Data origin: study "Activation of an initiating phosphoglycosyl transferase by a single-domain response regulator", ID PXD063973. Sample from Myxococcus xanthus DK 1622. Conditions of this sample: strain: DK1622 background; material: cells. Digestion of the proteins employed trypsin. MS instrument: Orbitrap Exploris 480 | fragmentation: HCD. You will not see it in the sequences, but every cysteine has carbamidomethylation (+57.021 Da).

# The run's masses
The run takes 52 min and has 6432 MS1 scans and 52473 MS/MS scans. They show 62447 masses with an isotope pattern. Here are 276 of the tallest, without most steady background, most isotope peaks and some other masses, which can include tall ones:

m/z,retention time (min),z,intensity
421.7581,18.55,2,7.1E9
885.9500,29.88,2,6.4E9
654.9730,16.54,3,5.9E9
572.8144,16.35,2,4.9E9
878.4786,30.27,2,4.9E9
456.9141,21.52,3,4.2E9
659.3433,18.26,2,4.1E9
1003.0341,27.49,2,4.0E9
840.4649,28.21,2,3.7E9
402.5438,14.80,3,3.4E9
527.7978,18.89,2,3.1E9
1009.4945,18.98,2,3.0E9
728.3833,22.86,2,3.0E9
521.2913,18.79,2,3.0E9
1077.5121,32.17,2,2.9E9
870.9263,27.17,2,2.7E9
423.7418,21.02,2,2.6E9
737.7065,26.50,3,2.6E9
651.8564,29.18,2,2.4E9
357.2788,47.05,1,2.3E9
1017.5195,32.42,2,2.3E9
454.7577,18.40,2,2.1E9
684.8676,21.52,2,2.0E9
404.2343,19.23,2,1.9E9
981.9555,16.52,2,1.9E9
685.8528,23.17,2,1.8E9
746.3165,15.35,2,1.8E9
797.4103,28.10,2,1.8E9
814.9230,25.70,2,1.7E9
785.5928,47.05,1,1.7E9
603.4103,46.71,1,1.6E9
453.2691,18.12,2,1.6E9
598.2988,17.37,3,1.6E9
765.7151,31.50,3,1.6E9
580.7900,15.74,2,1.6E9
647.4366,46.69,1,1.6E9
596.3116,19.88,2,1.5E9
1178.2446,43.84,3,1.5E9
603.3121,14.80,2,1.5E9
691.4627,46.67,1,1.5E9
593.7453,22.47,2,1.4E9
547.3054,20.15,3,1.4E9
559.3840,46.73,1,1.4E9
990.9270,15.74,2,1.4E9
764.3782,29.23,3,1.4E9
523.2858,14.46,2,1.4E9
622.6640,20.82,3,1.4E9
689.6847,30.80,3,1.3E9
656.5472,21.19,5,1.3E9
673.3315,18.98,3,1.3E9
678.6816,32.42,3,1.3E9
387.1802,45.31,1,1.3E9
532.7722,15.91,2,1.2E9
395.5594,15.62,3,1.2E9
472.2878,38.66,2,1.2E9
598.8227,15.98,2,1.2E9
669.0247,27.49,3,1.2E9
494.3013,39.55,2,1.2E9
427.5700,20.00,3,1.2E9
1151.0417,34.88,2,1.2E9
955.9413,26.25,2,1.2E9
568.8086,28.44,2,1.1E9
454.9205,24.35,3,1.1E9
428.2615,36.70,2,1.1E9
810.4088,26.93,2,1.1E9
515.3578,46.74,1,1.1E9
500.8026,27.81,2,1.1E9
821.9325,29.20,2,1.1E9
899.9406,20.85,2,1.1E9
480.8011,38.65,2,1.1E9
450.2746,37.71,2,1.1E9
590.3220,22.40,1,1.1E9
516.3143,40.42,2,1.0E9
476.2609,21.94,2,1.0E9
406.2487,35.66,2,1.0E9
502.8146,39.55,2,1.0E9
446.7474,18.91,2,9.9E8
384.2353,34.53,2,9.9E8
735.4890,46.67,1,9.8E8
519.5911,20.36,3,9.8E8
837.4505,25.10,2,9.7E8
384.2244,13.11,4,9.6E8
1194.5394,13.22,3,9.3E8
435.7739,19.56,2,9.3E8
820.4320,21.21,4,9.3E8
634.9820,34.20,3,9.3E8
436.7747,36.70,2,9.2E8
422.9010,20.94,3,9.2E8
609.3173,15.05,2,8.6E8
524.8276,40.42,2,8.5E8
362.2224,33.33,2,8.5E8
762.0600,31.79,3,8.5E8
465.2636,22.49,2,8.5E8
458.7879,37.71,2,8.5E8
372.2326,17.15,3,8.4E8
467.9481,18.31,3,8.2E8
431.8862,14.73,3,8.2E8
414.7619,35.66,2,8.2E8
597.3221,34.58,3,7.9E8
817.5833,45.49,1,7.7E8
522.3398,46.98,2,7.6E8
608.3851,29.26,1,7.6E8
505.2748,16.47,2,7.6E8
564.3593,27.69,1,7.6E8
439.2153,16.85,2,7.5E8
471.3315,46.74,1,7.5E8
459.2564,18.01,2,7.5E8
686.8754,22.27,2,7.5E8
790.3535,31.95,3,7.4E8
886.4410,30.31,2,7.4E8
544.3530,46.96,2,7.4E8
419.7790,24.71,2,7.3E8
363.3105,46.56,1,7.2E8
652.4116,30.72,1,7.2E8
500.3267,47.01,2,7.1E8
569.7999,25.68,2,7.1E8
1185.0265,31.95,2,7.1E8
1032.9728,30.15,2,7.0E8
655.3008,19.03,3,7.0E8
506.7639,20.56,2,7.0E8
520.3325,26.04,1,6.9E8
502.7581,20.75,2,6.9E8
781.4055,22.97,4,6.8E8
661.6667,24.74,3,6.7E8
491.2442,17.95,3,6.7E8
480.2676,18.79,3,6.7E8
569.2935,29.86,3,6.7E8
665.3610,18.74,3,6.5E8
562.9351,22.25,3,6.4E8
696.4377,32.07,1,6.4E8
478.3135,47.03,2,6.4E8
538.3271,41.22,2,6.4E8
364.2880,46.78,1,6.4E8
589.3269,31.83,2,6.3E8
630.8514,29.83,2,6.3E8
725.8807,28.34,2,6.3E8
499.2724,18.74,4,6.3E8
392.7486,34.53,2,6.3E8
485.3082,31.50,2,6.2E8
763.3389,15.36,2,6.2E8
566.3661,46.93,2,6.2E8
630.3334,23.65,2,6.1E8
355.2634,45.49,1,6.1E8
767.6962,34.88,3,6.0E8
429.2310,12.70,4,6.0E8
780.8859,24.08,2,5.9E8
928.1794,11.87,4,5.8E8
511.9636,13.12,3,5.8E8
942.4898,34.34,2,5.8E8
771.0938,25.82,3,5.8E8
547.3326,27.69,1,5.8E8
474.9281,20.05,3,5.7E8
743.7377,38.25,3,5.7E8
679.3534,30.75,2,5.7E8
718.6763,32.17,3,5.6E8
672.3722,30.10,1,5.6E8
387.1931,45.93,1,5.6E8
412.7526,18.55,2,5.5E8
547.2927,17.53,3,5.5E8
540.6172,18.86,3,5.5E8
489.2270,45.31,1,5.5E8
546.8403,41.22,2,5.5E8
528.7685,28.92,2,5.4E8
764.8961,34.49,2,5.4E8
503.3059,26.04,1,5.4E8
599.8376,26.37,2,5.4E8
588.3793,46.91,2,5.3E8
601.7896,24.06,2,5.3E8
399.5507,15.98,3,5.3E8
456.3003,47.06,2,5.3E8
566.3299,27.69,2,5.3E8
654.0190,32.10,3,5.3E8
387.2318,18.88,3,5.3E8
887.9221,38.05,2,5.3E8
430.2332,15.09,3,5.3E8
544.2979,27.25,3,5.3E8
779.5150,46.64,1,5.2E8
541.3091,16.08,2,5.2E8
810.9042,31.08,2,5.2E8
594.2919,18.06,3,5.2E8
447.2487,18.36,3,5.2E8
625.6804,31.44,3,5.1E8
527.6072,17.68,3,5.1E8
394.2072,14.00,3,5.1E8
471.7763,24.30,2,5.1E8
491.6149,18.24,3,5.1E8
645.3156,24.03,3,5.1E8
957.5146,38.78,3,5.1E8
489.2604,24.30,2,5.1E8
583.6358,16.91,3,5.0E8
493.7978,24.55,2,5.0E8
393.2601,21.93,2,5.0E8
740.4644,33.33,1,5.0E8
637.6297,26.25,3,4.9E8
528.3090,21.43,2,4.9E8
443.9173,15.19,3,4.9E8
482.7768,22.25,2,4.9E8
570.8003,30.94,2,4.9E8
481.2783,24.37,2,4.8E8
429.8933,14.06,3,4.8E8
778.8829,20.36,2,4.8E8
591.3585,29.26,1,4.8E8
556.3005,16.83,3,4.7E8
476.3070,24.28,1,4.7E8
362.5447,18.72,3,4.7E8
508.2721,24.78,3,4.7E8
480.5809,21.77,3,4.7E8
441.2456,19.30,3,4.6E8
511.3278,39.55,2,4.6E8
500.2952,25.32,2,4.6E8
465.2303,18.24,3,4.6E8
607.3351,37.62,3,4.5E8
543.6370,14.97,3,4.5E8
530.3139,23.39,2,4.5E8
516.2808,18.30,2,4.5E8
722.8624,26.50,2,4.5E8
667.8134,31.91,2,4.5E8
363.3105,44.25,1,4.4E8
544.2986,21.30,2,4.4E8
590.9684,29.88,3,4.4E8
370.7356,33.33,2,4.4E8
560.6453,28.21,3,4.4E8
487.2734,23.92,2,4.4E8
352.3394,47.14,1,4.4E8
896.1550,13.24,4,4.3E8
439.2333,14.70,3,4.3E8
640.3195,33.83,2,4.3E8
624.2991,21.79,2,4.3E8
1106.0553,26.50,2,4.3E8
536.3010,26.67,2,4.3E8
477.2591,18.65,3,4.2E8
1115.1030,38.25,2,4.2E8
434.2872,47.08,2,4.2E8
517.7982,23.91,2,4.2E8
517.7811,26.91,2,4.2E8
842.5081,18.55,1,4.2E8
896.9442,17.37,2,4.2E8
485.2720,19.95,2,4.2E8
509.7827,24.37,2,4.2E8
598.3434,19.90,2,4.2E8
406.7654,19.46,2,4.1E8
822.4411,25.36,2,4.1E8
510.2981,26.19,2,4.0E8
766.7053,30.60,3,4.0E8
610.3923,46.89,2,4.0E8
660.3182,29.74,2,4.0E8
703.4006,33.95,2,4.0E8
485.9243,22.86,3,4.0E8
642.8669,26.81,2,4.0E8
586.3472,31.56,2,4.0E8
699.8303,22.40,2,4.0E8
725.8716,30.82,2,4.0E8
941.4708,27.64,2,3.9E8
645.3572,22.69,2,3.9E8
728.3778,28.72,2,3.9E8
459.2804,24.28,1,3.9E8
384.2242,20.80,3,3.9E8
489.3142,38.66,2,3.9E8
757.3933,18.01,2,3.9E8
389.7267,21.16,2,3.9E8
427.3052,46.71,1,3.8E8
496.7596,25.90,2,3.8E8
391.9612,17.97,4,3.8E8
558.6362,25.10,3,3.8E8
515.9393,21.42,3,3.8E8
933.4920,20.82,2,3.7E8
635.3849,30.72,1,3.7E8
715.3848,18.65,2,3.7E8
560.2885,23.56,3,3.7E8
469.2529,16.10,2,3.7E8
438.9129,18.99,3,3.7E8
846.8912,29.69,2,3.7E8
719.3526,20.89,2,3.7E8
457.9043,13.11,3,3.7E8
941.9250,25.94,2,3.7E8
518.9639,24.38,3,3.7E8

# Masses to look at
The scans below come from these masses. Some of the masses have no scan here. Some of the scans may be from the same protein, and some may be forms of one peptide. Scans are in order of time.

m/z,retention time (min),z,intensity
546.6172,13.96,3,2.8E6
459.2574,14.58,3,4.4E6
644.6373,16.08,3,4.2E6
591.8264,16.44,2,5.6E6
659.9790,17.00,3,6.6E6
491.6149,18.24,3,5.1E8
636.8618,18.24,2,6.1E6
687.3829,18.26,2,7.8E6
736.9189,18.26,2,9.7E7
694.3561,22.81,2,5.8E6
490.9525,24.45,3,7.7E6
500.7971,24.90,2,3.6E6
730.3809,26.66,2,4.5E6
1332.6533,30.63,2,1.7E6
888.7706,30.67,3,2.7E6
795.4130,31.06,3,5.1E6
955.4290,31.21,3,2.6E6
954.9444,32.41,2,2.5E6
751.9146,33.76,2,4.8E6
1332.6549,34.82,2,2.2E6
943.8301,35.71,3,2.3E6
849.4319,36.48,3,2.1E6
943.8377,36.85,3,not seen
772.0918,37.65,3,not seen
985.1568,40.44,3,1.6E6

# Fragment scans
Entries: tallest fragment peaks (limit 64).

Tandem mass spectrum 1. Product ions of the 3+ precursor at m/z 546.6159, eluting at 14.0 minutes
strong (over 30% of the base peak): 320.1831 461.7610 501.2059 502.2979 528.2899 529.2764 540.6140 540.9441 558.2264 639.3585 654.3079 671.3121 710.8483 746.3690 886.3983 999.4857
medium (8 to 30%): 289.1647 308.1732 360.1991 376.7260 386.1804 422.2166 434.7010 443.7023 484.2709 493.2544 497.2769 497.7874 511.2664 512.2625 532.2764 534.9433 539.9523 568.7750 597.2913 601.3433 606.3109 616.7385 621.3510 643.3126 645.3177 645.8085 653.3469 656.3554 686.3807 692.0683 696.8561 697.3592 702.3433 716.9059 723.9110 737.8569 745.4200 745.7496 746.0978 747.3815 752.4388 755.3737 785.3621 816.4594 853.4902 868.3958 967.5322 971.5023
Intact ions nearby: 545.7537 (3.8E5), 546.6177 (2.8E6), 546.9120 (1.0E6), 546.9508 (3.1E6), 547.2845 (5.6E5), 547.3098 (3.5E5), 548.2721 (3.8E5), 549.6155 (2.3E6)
Sequence: RNDDGINTLHGNLAK
Confidence: 99%
Protein: Gliding motility regulatory protein (frzE, P18769)
Fragment matches:
308.1732 internal LHG
320.1831 y6++
376.7260 y7++
386.1804 b3
422.2166 internal LHGN
434.7010 b8-H2O++
443.7023 b8++
484.2709 y9++
501.2059 b4
502.2979 y5
540.6140 parent-H2O+++
540.9441 parent-NH3+++
558.2264 b5
568.7750 b10++
597.2913 b11++
639.3585 y6
643.3126 a6
654.3079 b12++
671.3121 b6
702.3433 b13-NH3++
710.8483 b13++
737.8569 b14-NH3++
746.3690 b14++
752.4388 y7
785.3621 b7
853.4902 y8
868.3958 b8-H2O
886.3983 b8
967.5322 y9
999.4857 b9

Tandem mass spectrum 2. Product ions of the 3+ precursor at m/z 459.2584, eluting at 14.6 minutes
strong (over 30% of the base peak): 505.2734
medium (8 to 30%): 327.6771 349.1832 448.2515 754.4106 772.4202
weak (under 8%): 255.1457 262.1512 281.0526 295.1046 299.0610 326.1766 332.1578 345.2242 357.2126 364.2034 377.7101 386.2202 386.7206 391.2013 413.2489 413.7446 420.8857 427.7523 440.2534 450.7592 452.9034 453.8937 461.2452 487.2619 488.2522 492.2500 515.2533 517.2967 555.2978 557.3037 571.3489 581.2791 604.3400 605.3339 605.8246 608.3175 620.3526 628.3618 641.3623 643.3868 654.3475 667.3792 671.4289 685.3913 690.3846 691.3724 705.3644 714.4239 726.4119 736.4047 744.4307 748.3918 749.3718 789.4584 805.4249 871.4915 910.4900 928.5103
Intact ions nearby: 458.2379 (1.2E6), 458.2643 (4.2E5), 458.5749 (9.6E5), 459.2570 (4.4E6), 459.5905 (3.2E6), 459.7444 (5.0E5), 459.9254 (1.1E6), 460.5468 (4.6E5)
Sequence: KVETLGGSVGVSSR
Confidence: 99%
Protein: Gliding motility regulatory protein (frzE, P18769)
Fragment matches:
262.1512 y2
332.1578 y3-NH3
349.1832 y3
357.2126 b3
377.7101 b8-H2O++
386.7206 b8++
440.2534 b4-H2O
448.2515 y4
487.2619 y5-H2O
488.2522 y5-NH3
505.2734 y5
571.3489 b5
604.3400 y6
628.3618 b6
667.3792 b7-H2O
685.3913 b7
691.3724 y7
744.4307 a8
748.3918 y8
754.4106 b8-H2O
772.4202 b8
805.4249 y9
871.4915 b9
910.4900 b10-H2O
928.5103 b10

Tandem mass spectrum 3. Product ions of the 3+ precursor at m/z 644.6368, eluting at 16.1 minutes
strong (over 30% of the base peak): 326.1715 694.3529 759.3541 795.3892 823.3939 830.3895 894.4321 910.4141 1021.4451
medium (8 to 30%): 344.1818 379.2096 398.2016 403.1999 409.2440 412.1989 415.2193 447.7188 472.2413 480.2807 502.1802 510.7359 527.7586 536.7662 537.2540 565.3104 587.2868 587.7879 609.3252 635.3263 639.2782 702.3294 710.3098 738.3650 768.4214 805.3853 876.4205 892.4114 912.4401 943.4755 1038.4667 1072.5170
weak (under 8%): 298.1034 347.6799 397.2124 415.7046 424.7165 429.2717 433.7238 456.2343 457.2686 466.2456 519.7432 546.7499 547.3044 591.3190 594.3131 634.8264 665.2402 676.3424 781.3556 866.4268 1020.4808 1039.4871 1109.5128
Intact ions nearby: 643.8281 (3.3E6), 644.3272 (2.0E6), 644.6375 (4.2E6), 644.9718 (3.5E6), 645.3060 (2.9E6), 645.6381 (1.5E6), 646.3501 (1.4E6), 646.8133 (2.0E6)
Sequence: ALGHSVEEAQDGEEAYVK
Confidence: 99%
Protein: Gliding motility regulatory protein (frzE, P18769)
Fragment matches:
347.6799 b7++
379.2096 b4
398.2016 y7++
403.1999 b8-H2O++
409.2440 y3
412.1989 b8++
447.7188 b9++
466.2456 b5
480.2807 y4
510.7359 y9-H2O++
519.7432 y9++
546.7499 y10-NH3++
547.3044 b6-H2O
565.3104 b6
591.3190 y5-H2O
609.3252 y5
676.3424 b7-H2O
694.3529 b7
738.3650 y6
795.3892 y7
805.3853 b8-H2O
823.3939 b8
876.4205 b9-H2O
892.4114 y8-H2O
894.4321 b9
910.4141 y8
1021.4451 y9-NH3
1038.4667 y9
1109.5128 y10
Probable second peptide in the scan: LTELAGGGHFER, 2+, precursor 643.83. Ions: b3 344.1818, b4 457.2686, y6 702.3294, y7 759.3541, y8 830.3895, y9 943.4755, y10 1072.5170

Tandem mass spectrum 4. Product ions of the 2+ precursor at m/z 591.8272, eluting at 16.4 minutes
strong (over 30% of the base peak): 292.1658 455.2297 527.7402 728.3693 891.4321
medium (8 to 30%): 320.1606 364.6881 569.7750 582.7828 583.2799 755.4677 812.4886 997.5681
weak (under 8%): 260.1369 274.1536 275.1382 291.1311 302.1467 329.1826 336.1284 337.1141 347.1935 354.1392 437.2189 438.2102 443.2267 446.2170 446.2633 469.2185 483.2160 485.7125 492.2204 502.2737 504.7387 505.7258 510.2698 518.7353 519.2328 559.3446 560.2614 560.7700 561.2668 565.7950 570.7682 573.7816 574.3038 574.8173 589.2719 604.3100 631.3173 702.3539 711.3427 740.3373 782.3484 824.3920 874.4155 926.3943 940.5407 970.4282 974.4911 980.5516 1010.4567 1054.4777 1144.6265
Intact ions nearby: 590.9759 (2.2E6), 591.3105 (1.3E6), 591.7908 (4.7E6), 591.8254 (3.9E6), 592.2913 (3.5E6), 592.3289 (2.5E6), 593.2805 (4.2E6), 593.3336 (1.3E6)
Sequence: GQGQGPVLVEAK
Confidence: 90%
Protein: DUF2914 domain-containing protein (MXAN_0703, Q1DEF2)
Fragment matches:
329.1826 y3-H2O
347.1935 y3
354.1392 b4-NH3
446.2633 y4
559.3446 y5
755.4677 y7
812.4886 y8
940.5407 y9
980.5516 y10-NH3
997.5681 y10

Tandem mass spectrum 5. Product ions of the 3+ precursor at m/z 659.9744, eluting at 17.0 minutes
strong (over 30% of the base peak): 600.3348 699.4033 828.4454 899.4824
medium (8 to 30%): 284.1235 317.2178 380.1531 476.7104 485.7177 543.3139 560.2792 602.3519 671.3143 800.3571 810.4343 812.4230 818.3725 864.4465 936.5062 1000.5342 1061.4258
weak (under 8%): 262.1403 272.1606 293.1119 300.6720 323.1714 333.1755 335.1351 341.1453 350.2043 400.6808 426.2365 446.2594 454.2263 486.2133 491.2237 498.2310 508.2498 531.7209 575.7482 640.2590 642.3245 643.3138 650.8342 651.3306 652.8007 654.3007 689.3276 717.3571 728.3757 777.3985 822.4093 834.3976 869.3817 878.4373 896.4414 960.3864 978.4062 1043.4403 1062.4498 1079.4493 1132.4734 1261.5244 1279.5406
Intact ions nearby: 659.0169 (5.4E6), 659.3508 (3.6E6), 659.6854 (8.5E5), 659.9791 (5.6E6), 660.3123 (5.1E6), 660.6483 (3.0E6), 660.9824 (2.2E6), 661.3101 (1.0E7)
Sequence: EGPNKYECTAEVGPEGIK
Confidence: 90%
Protein: DUF2914 domain-containing protein (MXAN_0703, Q1DEF2)
Fragment matches:
272.1606 y5++
284.1235 b3
293.1119 internal YE
300.6720 y6++
317.2178 y3
341.1453 internal GPEG
350.2043 y7++
380.1531 b4-H2O
400.6808 b7-H2O++
446.2594 y4
508.2498 b5-H2O
531.7209 b9-NH3++
543.3139 y5
575.7482 b10++
600.3348 y6
640.2590 b11++
654.3007 parent-NH3+++
671.3143 b6-H2O
689.3276 b6
699.4033 y7
800.3571 b7-H2O
810.4343 y8-H2O
818.3725 b7
828.4454 y8
896.4414 y16++
899.4824 y9
960.3864 b8-H2O
978.4062 b8
1000.5342 y10
1061.4258 b9-H2O
1079.4493 b9
1132.4734 b10-H2O
1261.5244 b11-H2O
1279.5406 b11

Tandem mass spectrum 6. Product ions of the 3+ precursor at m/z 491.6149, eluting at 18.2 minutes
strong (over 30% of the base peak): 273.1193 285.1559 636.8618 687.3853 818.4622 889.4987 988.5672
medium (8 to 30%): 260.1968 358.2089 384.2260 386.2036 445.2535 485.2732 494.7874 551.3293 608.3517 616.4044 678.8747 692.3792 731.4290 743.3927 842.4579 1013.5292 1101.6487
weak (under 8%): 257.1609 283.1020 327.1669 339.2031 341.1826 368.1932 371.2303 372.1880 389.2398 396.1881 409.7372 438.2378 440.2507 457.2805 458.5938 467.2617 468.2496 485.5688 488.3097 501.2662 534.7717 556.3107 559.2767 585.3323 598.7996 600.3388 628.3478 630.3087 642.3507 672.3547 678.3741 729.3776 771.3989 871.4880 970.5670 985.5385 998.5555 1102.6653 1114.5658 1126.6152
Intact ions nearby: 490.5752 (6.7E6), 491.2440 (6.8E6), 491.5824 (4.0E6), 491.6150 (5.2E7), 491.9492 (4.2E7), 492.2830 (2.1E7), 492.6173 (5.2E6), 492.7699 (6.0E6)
Sequence: VTGNIVASDKVELK
Confidence: 99%
Protein: Bactofilin BacO (bacO, Q1D3H1)
Fragment matches:
260.1968 y2
273.1193 internal TGN
285.1559 internal GNI
371.2303 y3-H2O
372.1880 b4
384.2260 internal GNIV
386.2036 internal TGNI
389.2398 y3
409.7372 y7++
445.2535 y8++
457.2805 a5
458.5938 y13+++
467.2617 b5-H2O
468.2496 b5-NH3
485.2732 b5
488.3097 y4
494.7874 y9++
551.3293 y10++
608.3517 y11++
616.4044 y5
628.3478 y12-NH3++
636.8618 y12++
678.3741 y13-H2O++
678.8747 y13-NH3++
687.3853 y13++
731.4290 y6
818.4622 y7
871.4880 y8-H2O
889.4987 y8
985.5385 b10
988.5672 y9
1101.6487 y10

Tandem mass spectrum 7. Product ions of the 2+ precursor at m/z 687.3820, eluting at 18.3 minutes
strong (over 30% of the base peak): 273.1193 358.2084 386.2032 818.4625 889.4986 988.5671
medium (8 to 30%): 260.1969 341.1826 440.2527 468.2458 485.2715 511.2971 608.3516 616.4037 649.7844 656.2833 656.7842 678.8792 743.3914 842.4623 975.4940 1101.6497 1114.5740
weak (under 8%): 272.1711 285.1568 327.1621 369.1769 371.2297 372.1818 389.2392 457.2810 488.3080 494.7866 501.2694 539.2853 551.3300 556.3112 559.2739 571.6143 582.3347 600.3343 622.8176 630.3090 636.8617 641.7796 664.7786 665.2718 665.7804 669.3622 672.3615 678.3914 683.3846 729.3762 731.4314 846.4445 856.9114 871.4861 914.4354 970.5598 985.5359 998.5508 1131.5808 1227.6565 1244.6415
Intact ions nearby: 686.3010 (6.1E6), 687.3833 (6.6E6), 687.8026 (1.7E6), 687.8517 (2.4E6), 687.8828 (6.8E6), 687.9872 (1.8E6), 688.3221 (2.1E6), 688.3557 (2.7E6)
Against scan 6, this peptide measures about 99.07 Da lighter. The two peak together, so the shorter may have broken off the longer in the ion source. The peaks in common include that scan's y7, y8, y9, y9++, y10, y10++, y11++ and y12++. Shifted by that mass: scan 6's b4 to 273.1193 (b3 here), b5 to 386.2032 (b4 here).
Sequence: TGNIVASDKVELK
Confidence: 99%
Protein: Bactofilin BacO (bacO, Q1D3H1)
Fragment matches:
260.1969 y2
273.1193 b3
285.1568 internal GNI
358.2084 a4
369.1769 b4-NH3
371.2297 y3-H2O
386.2032 b4
389.2392 y3
468.2458 b5-NH3
485.2715 b5
488.3080 y4
494.7866 y9++
539.2853 b6-NH3
551.3300 y10++
556.3112 b6
608.3516 y11++
616.4037 y5
636.8617 y12++
731.4314 y6
818.4625 y7
871.4861 y8-H2O
889.4986 y8
970.5598 y9-H2O
985.5359 b10
988.5671 y9
1101.6497 y10
1114.5740 b11
1227.6565 b12

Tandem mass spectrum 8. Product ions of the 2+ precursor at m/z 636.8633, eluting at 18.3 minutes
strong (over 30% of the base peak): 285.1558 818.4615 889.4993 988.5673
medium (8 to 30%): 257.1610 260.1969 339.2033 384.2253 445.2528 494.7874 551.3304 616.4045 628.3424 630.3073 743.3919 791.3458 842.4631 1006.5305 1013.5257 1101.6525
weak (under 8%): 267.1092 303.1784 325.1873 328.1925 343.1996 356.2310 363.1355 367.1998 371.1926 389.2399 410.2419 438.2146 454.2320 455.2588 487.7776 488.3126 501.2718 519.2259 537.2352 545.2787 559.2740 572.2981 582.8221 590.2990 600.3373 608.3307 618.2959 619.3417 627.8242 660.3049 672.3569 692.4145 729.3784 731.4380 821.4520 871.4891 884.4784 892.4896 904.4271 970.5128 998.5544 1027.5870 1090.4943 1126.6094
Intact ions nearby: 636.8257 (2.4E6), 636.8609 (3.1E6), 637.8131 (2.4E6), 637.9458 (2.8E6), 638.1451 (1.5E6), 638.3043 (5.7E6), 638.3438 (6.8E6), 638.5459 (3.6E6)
Relative to scan 7, the neutral mass is about 101.04 Da lighter. The two peak together, so the shorter may have broken off the longer in the ion source. The peaks in common include that scan's y4, y5, y7, y8, y9, y9++, y10 and y10++. Moved by the same mass: that scan's b5 to 384.2253 (b4 here), b10 to 884.4784 (b9 here), b11 to 1013.5257 (b10 here), b12 to 1126.6094 (b11 here).
Sequence: GNIVASDKVELK
Confidence: 99%
Protein: Bactofilin BacO (bacO, Q1D3H1)
Fragment matches:
257.1610 a3
260.1969 y2
285.1558 b3
343.1996 internal DKV
356.2310 a4
367.1998 b4-NH3
384.2253 b4
389.2399 y3
445.2528 y8++
455.2588 b5
488.3126 y4
494.7874 y9++
551.3304 y10++
616.4045 y5
628.3424 parent-NH3++
818.4615 y7
871.4891 y8-H2O
884.4784 b9
889.4993 y8
988.5673 y9
1013.5257 b10
1101.6525 y10
1126.6094 b11

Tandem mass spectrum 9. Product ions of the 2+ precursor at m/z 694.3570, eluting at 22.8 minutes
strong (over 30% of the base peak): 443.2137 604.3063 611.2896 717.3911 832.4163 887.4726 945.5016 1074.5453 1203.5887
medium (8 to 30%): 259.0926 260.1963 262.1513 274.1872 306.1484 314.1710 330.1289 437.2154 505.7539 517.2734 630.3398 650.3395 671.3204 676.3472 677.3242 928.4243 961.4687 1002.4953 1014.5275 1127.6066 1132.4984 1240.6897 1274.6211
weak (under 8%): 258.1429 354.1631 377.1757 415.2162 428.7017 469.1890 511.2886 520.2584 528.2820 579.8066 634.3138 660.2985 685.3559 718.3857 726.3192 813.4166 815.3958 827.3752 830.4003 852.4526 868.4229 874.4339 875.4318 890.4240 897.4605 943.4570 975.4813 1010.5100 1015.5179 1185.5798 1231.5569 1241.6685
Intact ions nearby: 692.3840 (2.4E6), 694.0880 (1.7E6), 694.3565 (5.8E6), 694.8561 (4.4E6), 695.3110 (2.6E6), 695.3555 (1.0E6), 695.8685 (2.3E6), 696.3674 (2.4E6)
Sequence: LAEEIDISNEVR
Confidence: 99%
Protein: Gliding motility regulatory protein (frzE, P18769)
Fragment matches:
259.0926 internal EE
274.1872 y2
314.1710 b3
330.1289 internal AEE
415.2162 a4
443.2137 b4
517.2734 y4
604.3063 y5
671.3204 b6
685.3559 parent-H2O++
717.3911 y6
815.3958 y7-NH3
832.4163 y7
945.5016 y8
1074.5453 y9
1185.5798 y10-H2O
1203.5887 y10
1274.6211 y11

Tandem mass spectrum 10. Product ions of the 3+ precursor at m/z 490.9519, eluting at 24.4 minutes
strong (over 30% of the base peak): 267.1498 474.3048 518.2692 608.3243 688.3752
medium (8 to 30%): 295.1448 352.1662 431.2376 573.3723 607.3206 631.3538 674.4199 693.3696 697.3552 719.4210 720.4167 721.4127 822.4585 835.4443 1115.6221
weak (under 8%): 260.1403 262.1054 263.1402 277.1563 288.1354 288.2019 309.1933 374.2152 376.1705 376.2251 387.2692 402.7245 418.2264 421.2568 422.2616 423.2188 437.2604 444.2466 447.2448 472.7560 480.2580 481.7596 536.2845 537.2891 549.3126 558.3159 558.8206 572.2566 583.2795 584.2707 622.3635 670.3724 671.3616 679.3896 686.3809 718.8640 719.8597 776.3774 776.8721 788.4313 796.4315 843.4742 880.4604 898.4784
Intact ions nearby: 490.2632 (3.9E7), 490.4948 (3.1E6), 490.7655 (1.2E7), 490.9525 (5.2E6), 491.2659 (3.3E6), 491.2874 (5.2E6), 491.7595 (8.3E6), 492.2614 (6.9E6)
Sequence: LNKPGTWTVSVLR
Confidence: 99%
Protein: DUF2914 domain-containing protein (MXAN_0703, Q1DEF2)
Fragment matches:
288.2019 y2
387.2692 y3
474.3048 y4
549.3126 y10-H2O++
558.3159 y10++
558.8206 y10++ 13C
573.3723 y5
622.3635 y11++
670.3724 y12-H2O++
674.4199 y6
679.3896 y12++
843.4742 y7-NH3
880.4604 b8-H2O
898.4784 b8
1115.6221 y10
Probable second peptide in the scan: FFGLSGAGAR, 2+, precursor 491.76. Ions: b2 295.1448, b3 352.1662, y4 374.2152, y5 431.2376, y6 518.2692, y7 631.3538, y8 688.3752, y9 835.4443

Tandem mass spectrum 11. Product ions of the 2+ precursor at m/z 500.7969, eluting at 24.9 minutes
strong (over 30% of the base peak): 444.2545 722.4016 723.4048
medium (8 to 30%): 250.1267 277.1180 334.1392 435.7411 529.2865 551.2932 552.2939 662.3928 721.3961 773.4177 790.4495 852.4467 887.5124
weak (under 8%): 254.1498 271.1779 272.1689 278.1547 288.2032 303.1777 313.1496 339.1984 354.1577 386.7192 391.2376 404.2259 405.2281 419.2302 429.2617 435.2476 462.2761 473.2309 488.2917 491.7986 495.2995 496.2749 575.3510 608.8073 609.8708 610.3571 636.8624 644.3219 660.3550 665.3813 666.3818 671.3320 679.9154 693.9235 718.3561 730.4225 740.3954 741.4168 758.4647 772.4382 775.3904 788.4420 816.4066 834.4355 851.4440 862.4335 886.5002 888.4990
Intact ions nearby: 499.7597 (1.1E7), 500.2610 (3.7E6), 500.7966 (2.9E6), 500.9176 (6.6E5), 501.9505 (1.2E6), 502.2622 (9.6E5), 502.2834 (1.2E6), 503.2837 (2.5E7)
Sequence: LPQSLALMK
Confidence: 99%
Protein: Gliding motility regulatory protein (frzE, P18769)
Fragment matches:
278.1547 y2
313.1496 internal PQS
339.1984 b3
386.7192 y7-H2O++
391.2376 y3
435.2476 y8-H2O++
435.7411 y8-NH3++
444.2545 y8++
462.2761 y4
491.7986 parent-H2O++
575.3510 y5
610.3571 b6
662.3928 y6
772.4382 y7-H2O
773.4177 y7-NH3
790.4495 y7
887.5124 y8
Probable second peptide in the scan: FEGLFTGAR, 2+, precursor 499.26. Ions: b2 277.1180, y3 303.1777, b3 334.1392, y4 404.2259, y5 551.2932, y7 721.3961

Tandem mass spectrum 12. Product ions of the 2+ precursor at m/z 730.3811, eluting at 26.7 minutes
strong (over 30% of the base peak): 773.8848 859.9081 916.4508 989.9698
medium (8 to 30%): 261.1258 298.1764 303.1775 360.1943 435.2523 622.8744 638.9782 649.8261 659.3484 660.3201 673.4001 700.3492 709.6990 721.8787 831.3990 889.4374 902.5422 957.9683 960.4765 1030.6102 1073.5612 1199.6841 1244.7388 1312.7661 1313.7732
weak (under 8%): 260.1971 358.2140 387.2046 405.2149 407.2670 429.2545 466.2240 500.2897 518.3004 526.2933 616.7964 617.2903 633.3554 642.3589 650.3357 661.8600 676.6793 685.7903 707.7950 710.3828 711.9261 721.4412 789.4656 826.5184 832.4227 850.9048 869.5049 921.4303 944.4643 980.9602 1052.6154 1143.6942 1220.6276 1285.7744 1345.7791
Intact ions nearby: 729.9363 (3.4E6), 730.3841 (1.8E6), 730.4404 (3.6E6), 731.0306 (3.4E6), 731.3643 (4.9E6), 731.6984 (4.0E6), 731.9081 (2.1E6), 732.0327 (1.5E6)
Sequence: AAPFIAGTAALEDGR
Confidence: 90%
Protein: Gliding motility regulatory protein (frzE, P18769)
Fragment matches:
387.2046 b4
500.2897 b5
650.3357 y13-H2O++
659.3484 y13++
721.8787 parent-NH3++
832.4227 y8
889.4374 y9
960.4765 y10
1073.5612 y11
1220.6276 y12
Probable second peptide in the scan: ITTIQIRPEFIK, 2+, precursor 729.94. Ions: y2 260.1971, y3 407.2670, y6 789.4656, b7 826.5184, y7 902.5422, y8 1030.6102, b9 1052.6154, y9 1143.6942, b10 1199.6841, y10 1244.7388, b11 1312.7661, y11 1345.7791

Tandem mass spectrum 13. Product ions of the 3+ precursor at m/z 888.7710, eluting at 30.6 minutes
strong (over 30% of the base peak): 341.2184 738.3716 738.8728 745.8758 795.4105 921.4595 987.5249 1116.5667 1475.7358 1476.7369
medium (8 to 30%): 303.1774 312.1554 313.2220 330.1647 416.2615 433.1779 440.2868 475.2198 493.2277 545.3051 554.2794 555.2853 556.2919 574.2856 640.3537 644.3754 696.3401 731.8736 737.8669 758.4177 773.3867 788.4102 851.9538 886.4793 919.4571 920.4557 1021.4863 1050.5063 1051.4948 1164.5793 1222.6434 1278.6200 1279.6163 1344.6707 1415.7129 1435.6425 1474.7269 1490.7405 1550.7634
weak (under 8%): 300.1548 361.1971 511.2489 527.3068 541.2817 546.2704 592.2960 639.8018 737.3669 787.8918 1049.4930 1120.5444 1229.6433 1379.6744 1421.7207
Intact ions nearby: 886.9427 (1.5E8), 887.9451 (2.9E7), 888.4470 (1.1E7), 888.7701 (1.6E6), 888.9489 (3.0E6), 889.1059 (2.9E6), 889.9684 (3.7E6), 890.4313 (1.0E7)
Sequence: ESLYVEGSGVVEADIETQNVEIAGR
Confidence: 99%
Protein: Bactofilin BacO (bacO, Q1D3H1)
Fragment matches:
300.1548 internal VEA
303.1774 y3
312.1554 b3-H2O
330.1647 b3
416.2615 y4
475.2198 b4-H2O
493.2277 b4
545.3051 y5
574.2856 b5-H2O
592.2960 b5
644.3754 y6
758.4177 y7
886.4793 y8
987.5249 y9
1021.4863 b10
1116.5667 y10
1120.5444 b11
1229.6433 y11
1344.6707 y12
1415.7129 y13
1435.6425 b14

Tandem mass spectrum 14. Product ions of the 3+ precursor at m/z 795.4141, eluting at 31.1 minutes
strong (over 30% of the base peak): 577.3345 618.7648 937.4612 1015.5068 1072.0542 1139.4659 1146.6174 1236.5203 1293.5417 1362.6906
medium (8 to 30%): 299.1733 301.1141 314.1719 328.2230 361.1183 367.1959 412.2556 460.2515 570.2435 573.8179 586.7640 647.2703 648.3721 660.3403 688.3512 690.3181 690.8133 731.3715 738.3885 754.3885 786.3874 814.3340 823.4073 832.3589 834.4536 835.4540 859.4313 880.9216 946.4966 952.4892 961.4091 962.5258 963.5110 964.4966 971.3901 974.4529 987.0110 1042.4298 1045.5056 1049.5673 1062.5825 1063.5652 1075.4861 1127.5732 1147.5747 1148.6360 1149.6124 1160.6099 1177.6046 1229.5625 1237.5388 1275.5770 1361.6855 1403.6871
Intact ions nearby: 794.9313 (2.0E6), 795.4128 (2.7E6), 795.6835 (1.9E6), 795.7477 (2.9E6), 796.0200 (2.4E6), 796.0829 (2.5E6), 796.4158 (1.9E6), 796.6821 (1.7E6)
Sequence: IQLGVLDLEKETADQAAEDVAR
Confidence: 99%
Protein: Gliding motility regulatory protein (frzE, P18769)
Fragment matches:
299.1733 internal QLG
412.2556 b4
460.2515 y4
660.3403 y6
731.3715 y7
823.4073 y15++
859.4313 y8
880.9216 y16++
937.4612 y17++
974.4529 y9
987.0110 y18++
1015.5068 y19++
1045.5056 y10
1072.0542 y20++
1127.5732 y21-NH3++
1275.5770 y12
1403.6871 y13
Probable second peptide in the scan: LLGGADVQWAPIYGK, 2+, precursor 794.43. Ions: y3 367.1959, y5 577.3345, y6 648.3721, y7 834.4536, y13 1361.6855

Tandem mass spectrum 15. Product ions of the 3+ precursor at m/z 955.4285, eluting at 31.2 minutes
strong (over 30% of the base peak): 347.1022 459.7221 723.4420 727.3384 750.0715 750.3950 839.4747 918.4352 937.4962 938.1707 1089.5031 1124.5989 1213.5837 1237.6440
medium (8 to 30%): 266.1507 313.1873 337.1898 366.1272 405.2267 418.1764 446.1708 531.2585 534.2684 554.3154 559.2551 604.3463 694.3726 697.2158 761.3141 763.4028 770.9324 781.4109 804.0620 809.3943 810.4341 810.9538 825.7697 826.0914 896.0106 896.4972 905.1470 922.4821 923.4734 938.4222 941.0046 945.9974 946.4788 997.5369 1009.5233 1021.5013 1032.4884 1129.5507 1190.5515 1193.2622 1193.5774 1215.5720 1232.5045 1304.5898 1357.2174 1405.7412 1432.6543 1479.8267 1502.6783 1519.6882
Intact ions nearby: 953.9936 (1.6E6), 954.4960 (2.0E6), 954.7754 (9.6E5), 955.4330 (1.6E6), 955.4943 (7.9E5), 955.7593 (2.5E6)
Sequence: ACDVLSDLNEDLSGANTGNPASEEMVR
Confidence: 99%
Protein: Gliding motility regulatory protein (frzE, P18769)
Fragment matches:
347.1022 b3
405.2267 y3
418.1764 a4
446.1708 b4
459.7221 y8++
531.2585 a5
534.2684 y4
559.2551 b5
761.3141 b7
918.4352 y8
1032.4884 y9
1089.5031 y10
1190.5515 y11
1232.5045 b11
1304.5898 y12
1502.6783 y15-NH3
1519.6882 y15

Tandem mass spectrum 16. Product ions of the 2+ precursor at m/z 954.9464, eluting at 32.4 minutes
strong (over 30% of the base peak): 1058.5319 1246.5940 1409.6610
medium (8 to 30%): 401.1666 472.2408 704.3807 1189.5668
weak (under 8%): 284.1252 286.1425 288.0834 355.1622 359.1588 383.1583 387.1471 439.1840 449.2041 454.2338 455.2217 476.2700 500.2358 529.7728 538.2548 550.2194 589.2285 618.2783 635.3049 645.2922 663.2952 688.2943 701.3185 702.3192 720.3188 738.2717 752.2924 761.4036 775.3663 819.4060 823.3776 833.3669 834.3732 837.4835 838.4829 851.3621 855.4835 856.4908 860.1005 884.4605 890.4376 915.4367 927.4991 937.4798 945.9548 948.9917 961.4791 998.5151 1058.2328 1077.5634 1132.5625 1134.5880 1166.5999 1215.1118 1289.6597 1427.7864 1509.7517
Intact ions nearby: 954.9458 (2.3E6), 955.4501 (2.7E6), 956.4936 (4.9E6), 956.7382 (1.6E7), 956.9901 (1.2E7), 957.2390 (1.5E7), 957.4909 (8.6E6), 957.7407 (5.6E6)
Sequence: LGDDVYGMPAADVEAVMR
Confidence: 99%
Protein: Gliding motility regulatory protein (frzE, P18769)
Fragment matches:
286.1425 b3
288.0834 internal GDD
355.1622 internal PAAD
383.1583 b4-H2O
401.1666 b4
454.2338 internal PAADV
472.2408 y9-H2O++
476.2700 y4
500.2358 b5
529.7728 y10++
635.3049 a6
645.2922 b6-H2O
663.2952 b6
702.3192 b7-H2O
704.3807 y6
720.3188 b7
819.4060 y7
851.3621 b8
890.4376 y8
945.9548 parent-H2O++
961.4791 y9
1058.5319 y10
1189.5668 y11
1246.5940 y12
1409.6610 y13

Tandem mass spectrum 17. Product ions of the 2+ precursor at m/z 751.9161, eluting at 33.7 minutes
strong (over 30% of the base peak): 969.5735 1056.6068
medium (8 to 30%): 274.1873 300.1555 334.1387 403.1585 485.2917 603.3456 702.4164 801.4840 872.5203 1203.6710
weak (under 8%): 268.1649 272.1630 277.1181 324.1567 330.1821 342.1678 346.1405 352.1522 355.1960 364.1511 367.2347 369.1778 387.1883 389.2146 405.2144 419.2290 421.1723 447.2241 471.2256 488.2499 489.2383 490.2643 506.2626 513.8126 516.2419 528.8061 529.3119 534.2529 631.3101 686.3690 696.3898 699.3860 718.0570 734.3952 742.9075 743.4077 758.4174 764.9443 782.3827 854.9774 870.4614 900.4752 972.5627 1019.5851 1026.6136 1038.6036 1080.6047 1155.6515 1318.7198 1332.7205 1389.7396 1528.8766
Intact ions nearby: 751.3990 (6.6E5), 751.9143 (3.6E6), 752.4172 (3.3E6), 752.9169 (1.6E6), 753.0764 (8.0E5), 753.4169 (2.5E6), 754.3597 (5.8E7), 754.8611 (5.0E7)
Sequence: IGEFSPAVVLTDVR
Confidence: 99%
Protein: Sigma-54 dependent DNA-binding response regulator (MXAN_4240, Q1D4K8)
Fragment matches:
268.1649 internal PAV
272.1630 a3
274.1873 y2
277.1181 internal EF
300.1555 b3
334.1387 internal GEF
346.1405 internal EFS-H2O
355.1960 internal SPAV
364.1511 internal EFS
367.2347 internal PAVV
389.2146 y3
419.2290 a4
421.1723 internal GEFS
447.2241 b4
485.2917 y9++
490.2643 y4
506.2626 a5
516.2419 b5-H2O
528.8061 y10++
534.2529 b5
603.3456 y5
631.3101 b6
686.3690 y13-H2O++
702.4164 y6
742.9075 parent-H2O++
743.4077 parent-NH3++
801.4840 y7
872.5203 y8
900.4752 b9
969.5735 y9
1038.6036 y10-H2O
1056.6068 y10
1203.6710 y11
1332.7205 y12
1389.7396 y13

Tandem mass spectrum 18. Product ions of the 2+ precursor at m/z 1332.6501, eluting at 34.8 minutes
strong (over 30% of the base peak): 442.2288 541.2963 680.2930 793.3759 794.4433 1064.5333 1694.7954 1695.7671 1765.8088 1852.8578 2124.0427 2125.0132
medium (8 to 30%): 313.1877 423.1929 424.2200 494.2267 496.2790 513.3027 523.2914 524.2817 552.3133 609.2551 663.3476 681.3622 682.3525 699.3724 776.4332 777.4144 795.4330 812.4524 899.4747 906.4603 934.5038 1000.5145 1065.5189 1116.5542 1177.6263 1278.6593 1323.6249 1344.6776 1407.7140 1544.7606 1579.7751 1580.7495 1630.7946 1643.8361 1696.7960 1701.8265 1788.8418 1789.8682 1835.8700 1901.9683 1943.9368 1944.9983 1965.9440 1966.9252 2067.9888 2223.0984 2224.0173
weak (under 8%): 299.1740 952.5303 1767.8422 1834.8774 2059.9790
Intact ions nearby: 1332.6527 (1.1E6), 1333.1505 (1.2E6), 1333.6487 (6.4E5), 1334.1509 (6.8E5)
Sequence: EIAQVGTISANGDETIGTIIADAM[Oxidation]EK selected as M+1
Confidence: 90%
Protein: Chaperonin GroEL 2 (groEL2, Q1D2S1)
Fragment matches:
299.1740 internal AQV
313.1877 internal IAQ
423.1929 y3
424.2200 b4-H2O
442.2288 b4
494.2267 y4
513.3027 a5
523.2914 b5-H2O
524.2817 b5-NH3
541.2963 b5
609.2551 y5
680.2930 y6
681.3622 b7-H2O
682.3525 b7-NH3
699.3724 b7
793.3759 y7
794.4433 b8-H2O
795.4330 b8-NH3
812.4524 b8
899.4747 b9
906.4603 y8
1064.5333 y10
1177.6263 y11
1278.6593 y12
1323.6249 parent-NH3++
1407.7140 y13
1579.7751 y15
2223.0984 b23-H2O

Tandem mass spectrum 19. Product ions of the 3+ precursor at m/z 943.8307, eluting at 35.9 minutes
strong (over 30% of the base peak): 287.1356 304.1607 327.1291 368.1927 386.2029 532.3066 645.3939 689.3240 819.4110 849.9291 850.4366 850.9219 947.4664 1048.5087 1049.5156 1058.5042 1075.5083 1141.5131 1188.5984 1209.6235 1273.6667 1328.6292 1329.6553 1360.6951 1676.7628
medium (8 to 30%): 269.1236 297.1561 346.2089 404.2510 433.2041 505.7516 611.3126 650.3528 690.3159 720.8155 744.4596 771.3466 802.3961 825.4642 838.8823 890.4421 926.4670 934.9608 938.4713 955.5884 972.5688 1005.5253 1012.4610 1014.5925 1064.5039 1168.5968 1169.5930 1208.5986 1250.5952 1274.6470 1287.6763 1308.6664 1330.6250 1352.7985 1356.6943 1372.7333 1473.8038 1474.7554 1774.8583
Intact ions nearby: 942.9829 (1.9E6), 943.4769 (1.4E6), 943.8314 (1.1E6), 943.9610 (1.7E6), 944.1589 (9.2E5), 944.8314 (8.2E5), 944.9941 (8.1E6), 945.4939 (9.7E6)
Sequence: ANTVIGSSIVIDGEISGDEDLVIQGTVK
Confidence: 90%
Protein: Bactofilin BacO (bacO, Q1D3H1)
Fragment matches:
269.1236 b3-H2O
287.1356 b3
368.1927 b4-H2O
386.2029 b4
404.2510 y4
532.3066 y5
645.3939 y6
744.4596 y7
972.5688 y9
1273.6667 y12
1356.6943 b14
1360.6951 y13
1473.8038 y14
1774.8583 y17

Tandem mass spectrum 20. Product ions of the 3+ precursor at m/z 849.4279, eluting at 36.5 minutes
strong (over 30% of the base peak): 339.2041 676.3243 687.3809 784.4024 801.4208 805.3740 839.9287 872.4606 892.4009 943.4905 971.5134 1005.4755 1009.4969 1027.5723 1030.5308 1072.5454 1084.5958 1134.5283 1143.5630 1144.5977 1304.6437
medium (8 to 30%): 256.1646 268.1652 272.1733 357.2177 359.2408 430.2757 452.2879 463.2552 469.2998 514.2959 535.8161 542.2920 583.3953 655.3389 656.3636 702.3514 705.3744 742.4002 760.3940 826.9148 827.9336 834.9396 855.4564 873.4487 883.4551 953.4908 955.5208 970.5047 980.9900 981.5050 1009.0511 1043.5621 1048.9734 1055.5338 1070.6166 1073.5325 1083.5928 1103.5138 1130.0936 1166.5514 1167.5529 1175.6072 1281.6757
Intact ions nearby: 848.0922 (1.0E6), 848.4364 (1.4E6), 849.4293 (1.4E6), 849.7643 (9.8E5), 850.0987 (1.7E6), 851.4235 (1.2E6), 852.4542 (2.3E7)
Sequence: AIATILNEEGYEVAEAANGAEALAR
Confidence: 99%
Protein: Sigma-54 dependent DNA-binding response regulator (MXAN_4240, Q1D4K8)
Fragment matches:
256.1646 b3
339.2041 b4-H2O
357.2177 b4
359.2408 y3
430.2757 y4
452.2879 b5-H2O
463.2552 y10-H2O++
542.2920 y5-NH3
687.3809 y7
784.4024 y8-NH3
801.4208 y8
872.4606 y9
943.4905 y10
955.5208 b9
1072.5454 y11
1143.5630 y12
1175.6072 b11
1304.6437 b12

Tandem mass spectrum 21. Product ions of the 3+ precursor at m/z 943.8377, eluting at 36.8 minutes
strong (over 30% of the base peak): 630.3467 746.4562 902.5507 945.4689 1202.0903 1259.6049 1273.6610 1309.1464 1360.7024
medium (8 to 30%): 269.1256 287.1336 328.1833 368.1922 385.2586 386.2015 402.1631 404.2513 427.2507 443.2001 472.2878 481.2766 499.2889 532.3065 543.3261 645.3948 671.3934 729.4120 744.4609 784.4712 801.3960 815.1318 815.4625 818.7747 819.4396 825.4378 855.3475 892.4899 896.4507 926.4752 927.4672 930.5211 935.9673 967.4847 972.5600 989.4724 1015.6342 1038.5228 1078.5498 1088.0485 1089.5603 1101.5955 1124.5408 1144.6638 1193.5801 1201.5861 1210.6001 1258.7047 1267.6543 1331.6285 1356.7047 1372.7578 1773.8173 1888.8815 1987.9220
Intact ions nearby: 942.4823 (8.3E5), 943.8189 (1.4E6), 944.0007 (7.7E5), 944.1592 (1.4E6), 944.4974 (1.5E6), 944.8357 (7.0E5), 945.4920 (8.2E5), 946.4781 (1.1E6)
The same precursor as scan 19. Recurring here: scan 19's b14, y4, y5, y6, y7, y9, y12 and y13.
Sequence: ANTVIGSSIVIDGEISGDEDLVIQGTVK
Confidence: 90%
Protein: Bactofilin BacO (bacO, Q1D3H1)
Fragment matches:
269.1256 b3-H2O
287.1336 b3
368.1922 b4-H2O
386.2015 b4
404.2513 y4
481.2766 b5-H2O
499.2889 b5
532.3065 y5
645.3948 y6
744.4609 y7
825.4378 b9-H2O
935.9673 y18-NH3++
972.5600 y9
1101.5955 y10
1273.6610 y12
1356.7047 b14
1360.7024 y13
Probable second peptide in the scan: VLVDPMVVDASGHTTIDWYVPTLDGK, 3+, precursor 943.48. Ions: y6 630.3467, y7 729.4120, y9 1078.5498, y10 1193.5801

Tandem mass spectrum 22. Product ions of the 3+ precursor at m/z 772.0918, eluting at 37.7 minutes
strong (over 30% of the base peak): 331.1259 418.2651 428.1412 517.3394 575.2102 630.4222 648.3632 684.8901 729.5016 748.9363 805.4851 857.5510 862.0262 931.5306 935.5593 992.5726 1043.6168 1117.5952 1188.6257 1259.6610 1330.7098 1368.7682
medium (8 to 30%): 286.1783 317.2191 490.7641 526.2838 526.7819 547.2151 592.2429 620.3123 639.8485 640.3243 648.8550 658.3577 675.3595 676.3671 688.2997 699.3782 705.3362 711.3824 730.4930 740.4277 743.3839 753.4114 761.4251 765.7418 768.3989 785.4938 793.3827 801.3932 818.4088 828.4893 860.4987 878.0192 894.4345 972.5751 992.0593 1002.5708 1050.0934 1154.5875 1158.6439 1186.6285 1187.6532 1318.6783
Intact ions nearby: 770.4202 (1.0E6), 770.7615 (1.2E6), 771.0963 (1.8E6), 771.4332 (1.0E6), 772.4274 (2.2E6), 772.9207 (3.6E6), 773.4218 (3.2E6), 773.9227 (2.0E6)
Sequence: SGADNFLLKPLDADQVLVTLGK
Confidence: 99%
Protein: Sigma-54 dependent DNA-binding response regulator (MXAN_4240, Q1D4K8)
Fragment matches:
317.2191 y3
331.1259 b4
418.2651 y4
428.1412 b5-NH3
517.3394 y5
575.2102 b6-NH3
592.2429 b6
630.4222 y6
676.3671 y13-NH3++
684.8901 y13++
688.2997 b7-NH3
740.4277 y14-NH3++
748.9363 y14++
801.3932 b8-NH3
805.4851 y15++
818.4088 b8
857.5510 y8
862.0262 y16++
935.5593 y17++
972.5751 y9
992.5726 y18++
1043.6168 y10
1050.0934 y19++
1158.6439 y11
1368.7682 y13
Probable second peptide in the scan: TLAAADAAVMLIDAAK, 2+, precursor 772.92. Ions: b3 286.1783, y7 761.4251, y8 860.4987, y9 931.5306, y10 1002.5708, y11 1117.5952, y12 1188.6257, y14 1330.7098

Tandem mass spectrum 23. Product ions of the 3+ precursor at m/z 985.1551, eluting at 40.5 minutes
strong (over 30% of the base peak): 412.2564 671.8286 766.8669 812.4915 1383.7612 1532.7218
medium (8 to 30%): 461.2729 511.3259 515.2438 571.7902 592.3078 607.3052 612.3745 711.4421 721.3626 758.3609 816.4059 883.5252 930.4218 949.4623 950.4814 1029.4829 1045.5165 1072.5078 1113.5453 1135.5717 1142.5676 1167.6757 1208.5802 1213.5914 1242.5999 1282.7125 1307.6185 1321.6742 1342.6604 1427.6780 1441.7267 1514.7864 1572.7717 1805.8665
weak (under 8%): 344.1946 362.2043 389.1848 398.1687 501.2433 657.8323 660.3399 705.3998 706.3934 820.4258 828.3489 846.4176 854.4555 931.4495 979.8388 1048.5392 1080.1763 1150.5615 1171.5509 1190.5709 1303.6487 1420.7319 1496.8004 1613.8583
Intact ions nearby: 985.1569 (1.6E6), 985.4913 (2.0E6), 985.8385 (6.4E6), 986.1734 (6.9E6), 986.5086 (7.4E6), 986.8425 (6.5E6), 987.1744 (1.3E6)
Sequence: AGTSVMLWQAYLVPQGDSVEDIMVQSK selected as M+1
Confidence: 99%
Protein: DUF2914 domain-containing protein (MXAN_0703, Q1DEF2)
Fragment matches:
344.1946 y3-H2O
362.2043 y3
398.1687 internal PQGD
461.2729 y4
592.3078 y5
660.3399 b7
705.3998 y6
758.3609 y14-NH3++
766.8669 y14++
816.4059 y15++
820.4258 y7
846.4176 b8
931.4495 y8-H2O
949.4623 y8
1045.5165 b10
1048.5392 y9
1135.5717 y10
1190.5709 b11-H2O
1208.5802 b11
1303.6487 b12-H2O
1307.6185 y12
1321.6742 b12
1420.7319 b13
1532.7218 y14

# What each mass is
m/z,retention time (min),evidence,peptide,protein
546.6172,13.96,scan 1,RNDDGINTLHGNLAK,frzE
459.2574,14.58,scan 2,KVETLGGSVGVSSR,frzE
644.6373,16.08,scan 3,ALGHSVEEAQDGEEAYVK,frzE
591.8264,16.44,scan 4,GQGQGPVLVEAK,DUF2914 domain-containing protein (Q1DEF2)
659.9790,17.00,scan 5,EGPNKYECTAEVGPEGIK,DUF2914 domain-containing protein (Q1DEF2)
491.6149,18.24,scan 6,VTGNIVASDKVELK,bacO
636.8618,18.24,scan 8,GNIVASDKVELK,bacO
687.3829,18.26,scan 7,TGNIVASDKVELK,bacO
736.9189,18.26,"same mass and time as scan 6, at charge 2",VTGNIVASDKVELK,bacO
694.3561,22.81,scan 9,LAEEIDISNEVR,frzE
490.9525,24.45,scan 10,LNKPGTWTVSVLR,DUF2914 domain-containing protein (Q1DEF2)
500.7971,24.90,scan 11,LPQSLALMK,frzE
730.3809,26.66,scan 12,AAPFIAGTAALEDGR,frzE
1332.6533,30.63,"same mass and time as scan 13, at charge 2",ESLYVEGSGVVEADIETQNVEIAGR,bacO
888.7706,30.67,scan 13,ESLYVEGSGVVEADIETQNVEIAGR,bacO
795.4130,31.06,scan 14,IQLGVLDLEKETADQAAEDVAR,frzE
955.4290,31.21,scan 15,ACDVLSDLNEDLSGANTGNPASEEMVR,frzE
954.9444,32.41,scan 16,LGDDVYGMPAADVEAVMR,frzE
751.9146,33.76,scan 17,IGEFSPAVVLTDVR,Sigma-54 dependent DNA-binding response regulator (Q1D4K8)
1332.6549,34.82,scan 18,EIAQVGTISANGDETIGTIIADAM[Oxidation]EK selected as M+1,groEL2
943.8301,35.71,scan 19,ANTVIGSSIVIDGEISGDEDLVIQGTVK,bacO
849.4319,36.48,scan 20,AIATILNEEGYEVAEAANGAEALAR,Sigma-54 dependent DNA-binding response regulator (Q1D4K8)
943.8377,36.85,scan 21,ANTVIGSSIVIDGEISGDEDLVIQGTVK,bacO
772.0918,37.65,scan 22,SGADNFLLKPLDADQVLVTLGK,Sigma-54 dependent DNA-binding response regulator (Q1D4K8)
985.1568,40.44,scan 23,AGTSVMLWQAYLVPQGDSVEDIMVQSK selected as M+1,DUF2914 domain-containing protein (Q1DEF2)

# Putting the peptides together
- Scans 1, 2, 3, 9, 11, 12, 14, 15 and 16: 9 peptides of Gliding motility regulatory protein (frzE, P18769). These scans cover residues 25-46, 94-120, 265-276, 299-313, 481-494, 505-513, 519-536, 615-629 and 680-697 of its 777 residues.
- Scans 4, 5, 10 and 23: 4 peptides of DUF2914 domain-containing protein (MXAN_0703, Q1DEF2). These scans cover residues 50-61, 69-113 and 141-153 of its 166 residues.
- Scans 6, 7, 8, 13, 19 and 21: 5 peptides of Bactofilin BacO (bacO, Q1D3H1). These scans cover residues 21-48 and 55-93 of its 126 residues.
- Scans 17, 20 and 22: 3 peptides of Sigma-54 dependent DNA-binding response regulator (MXAN_4240, Q1D4K8). These scans cover residues 18-56 and 96-117 of its 471 residues.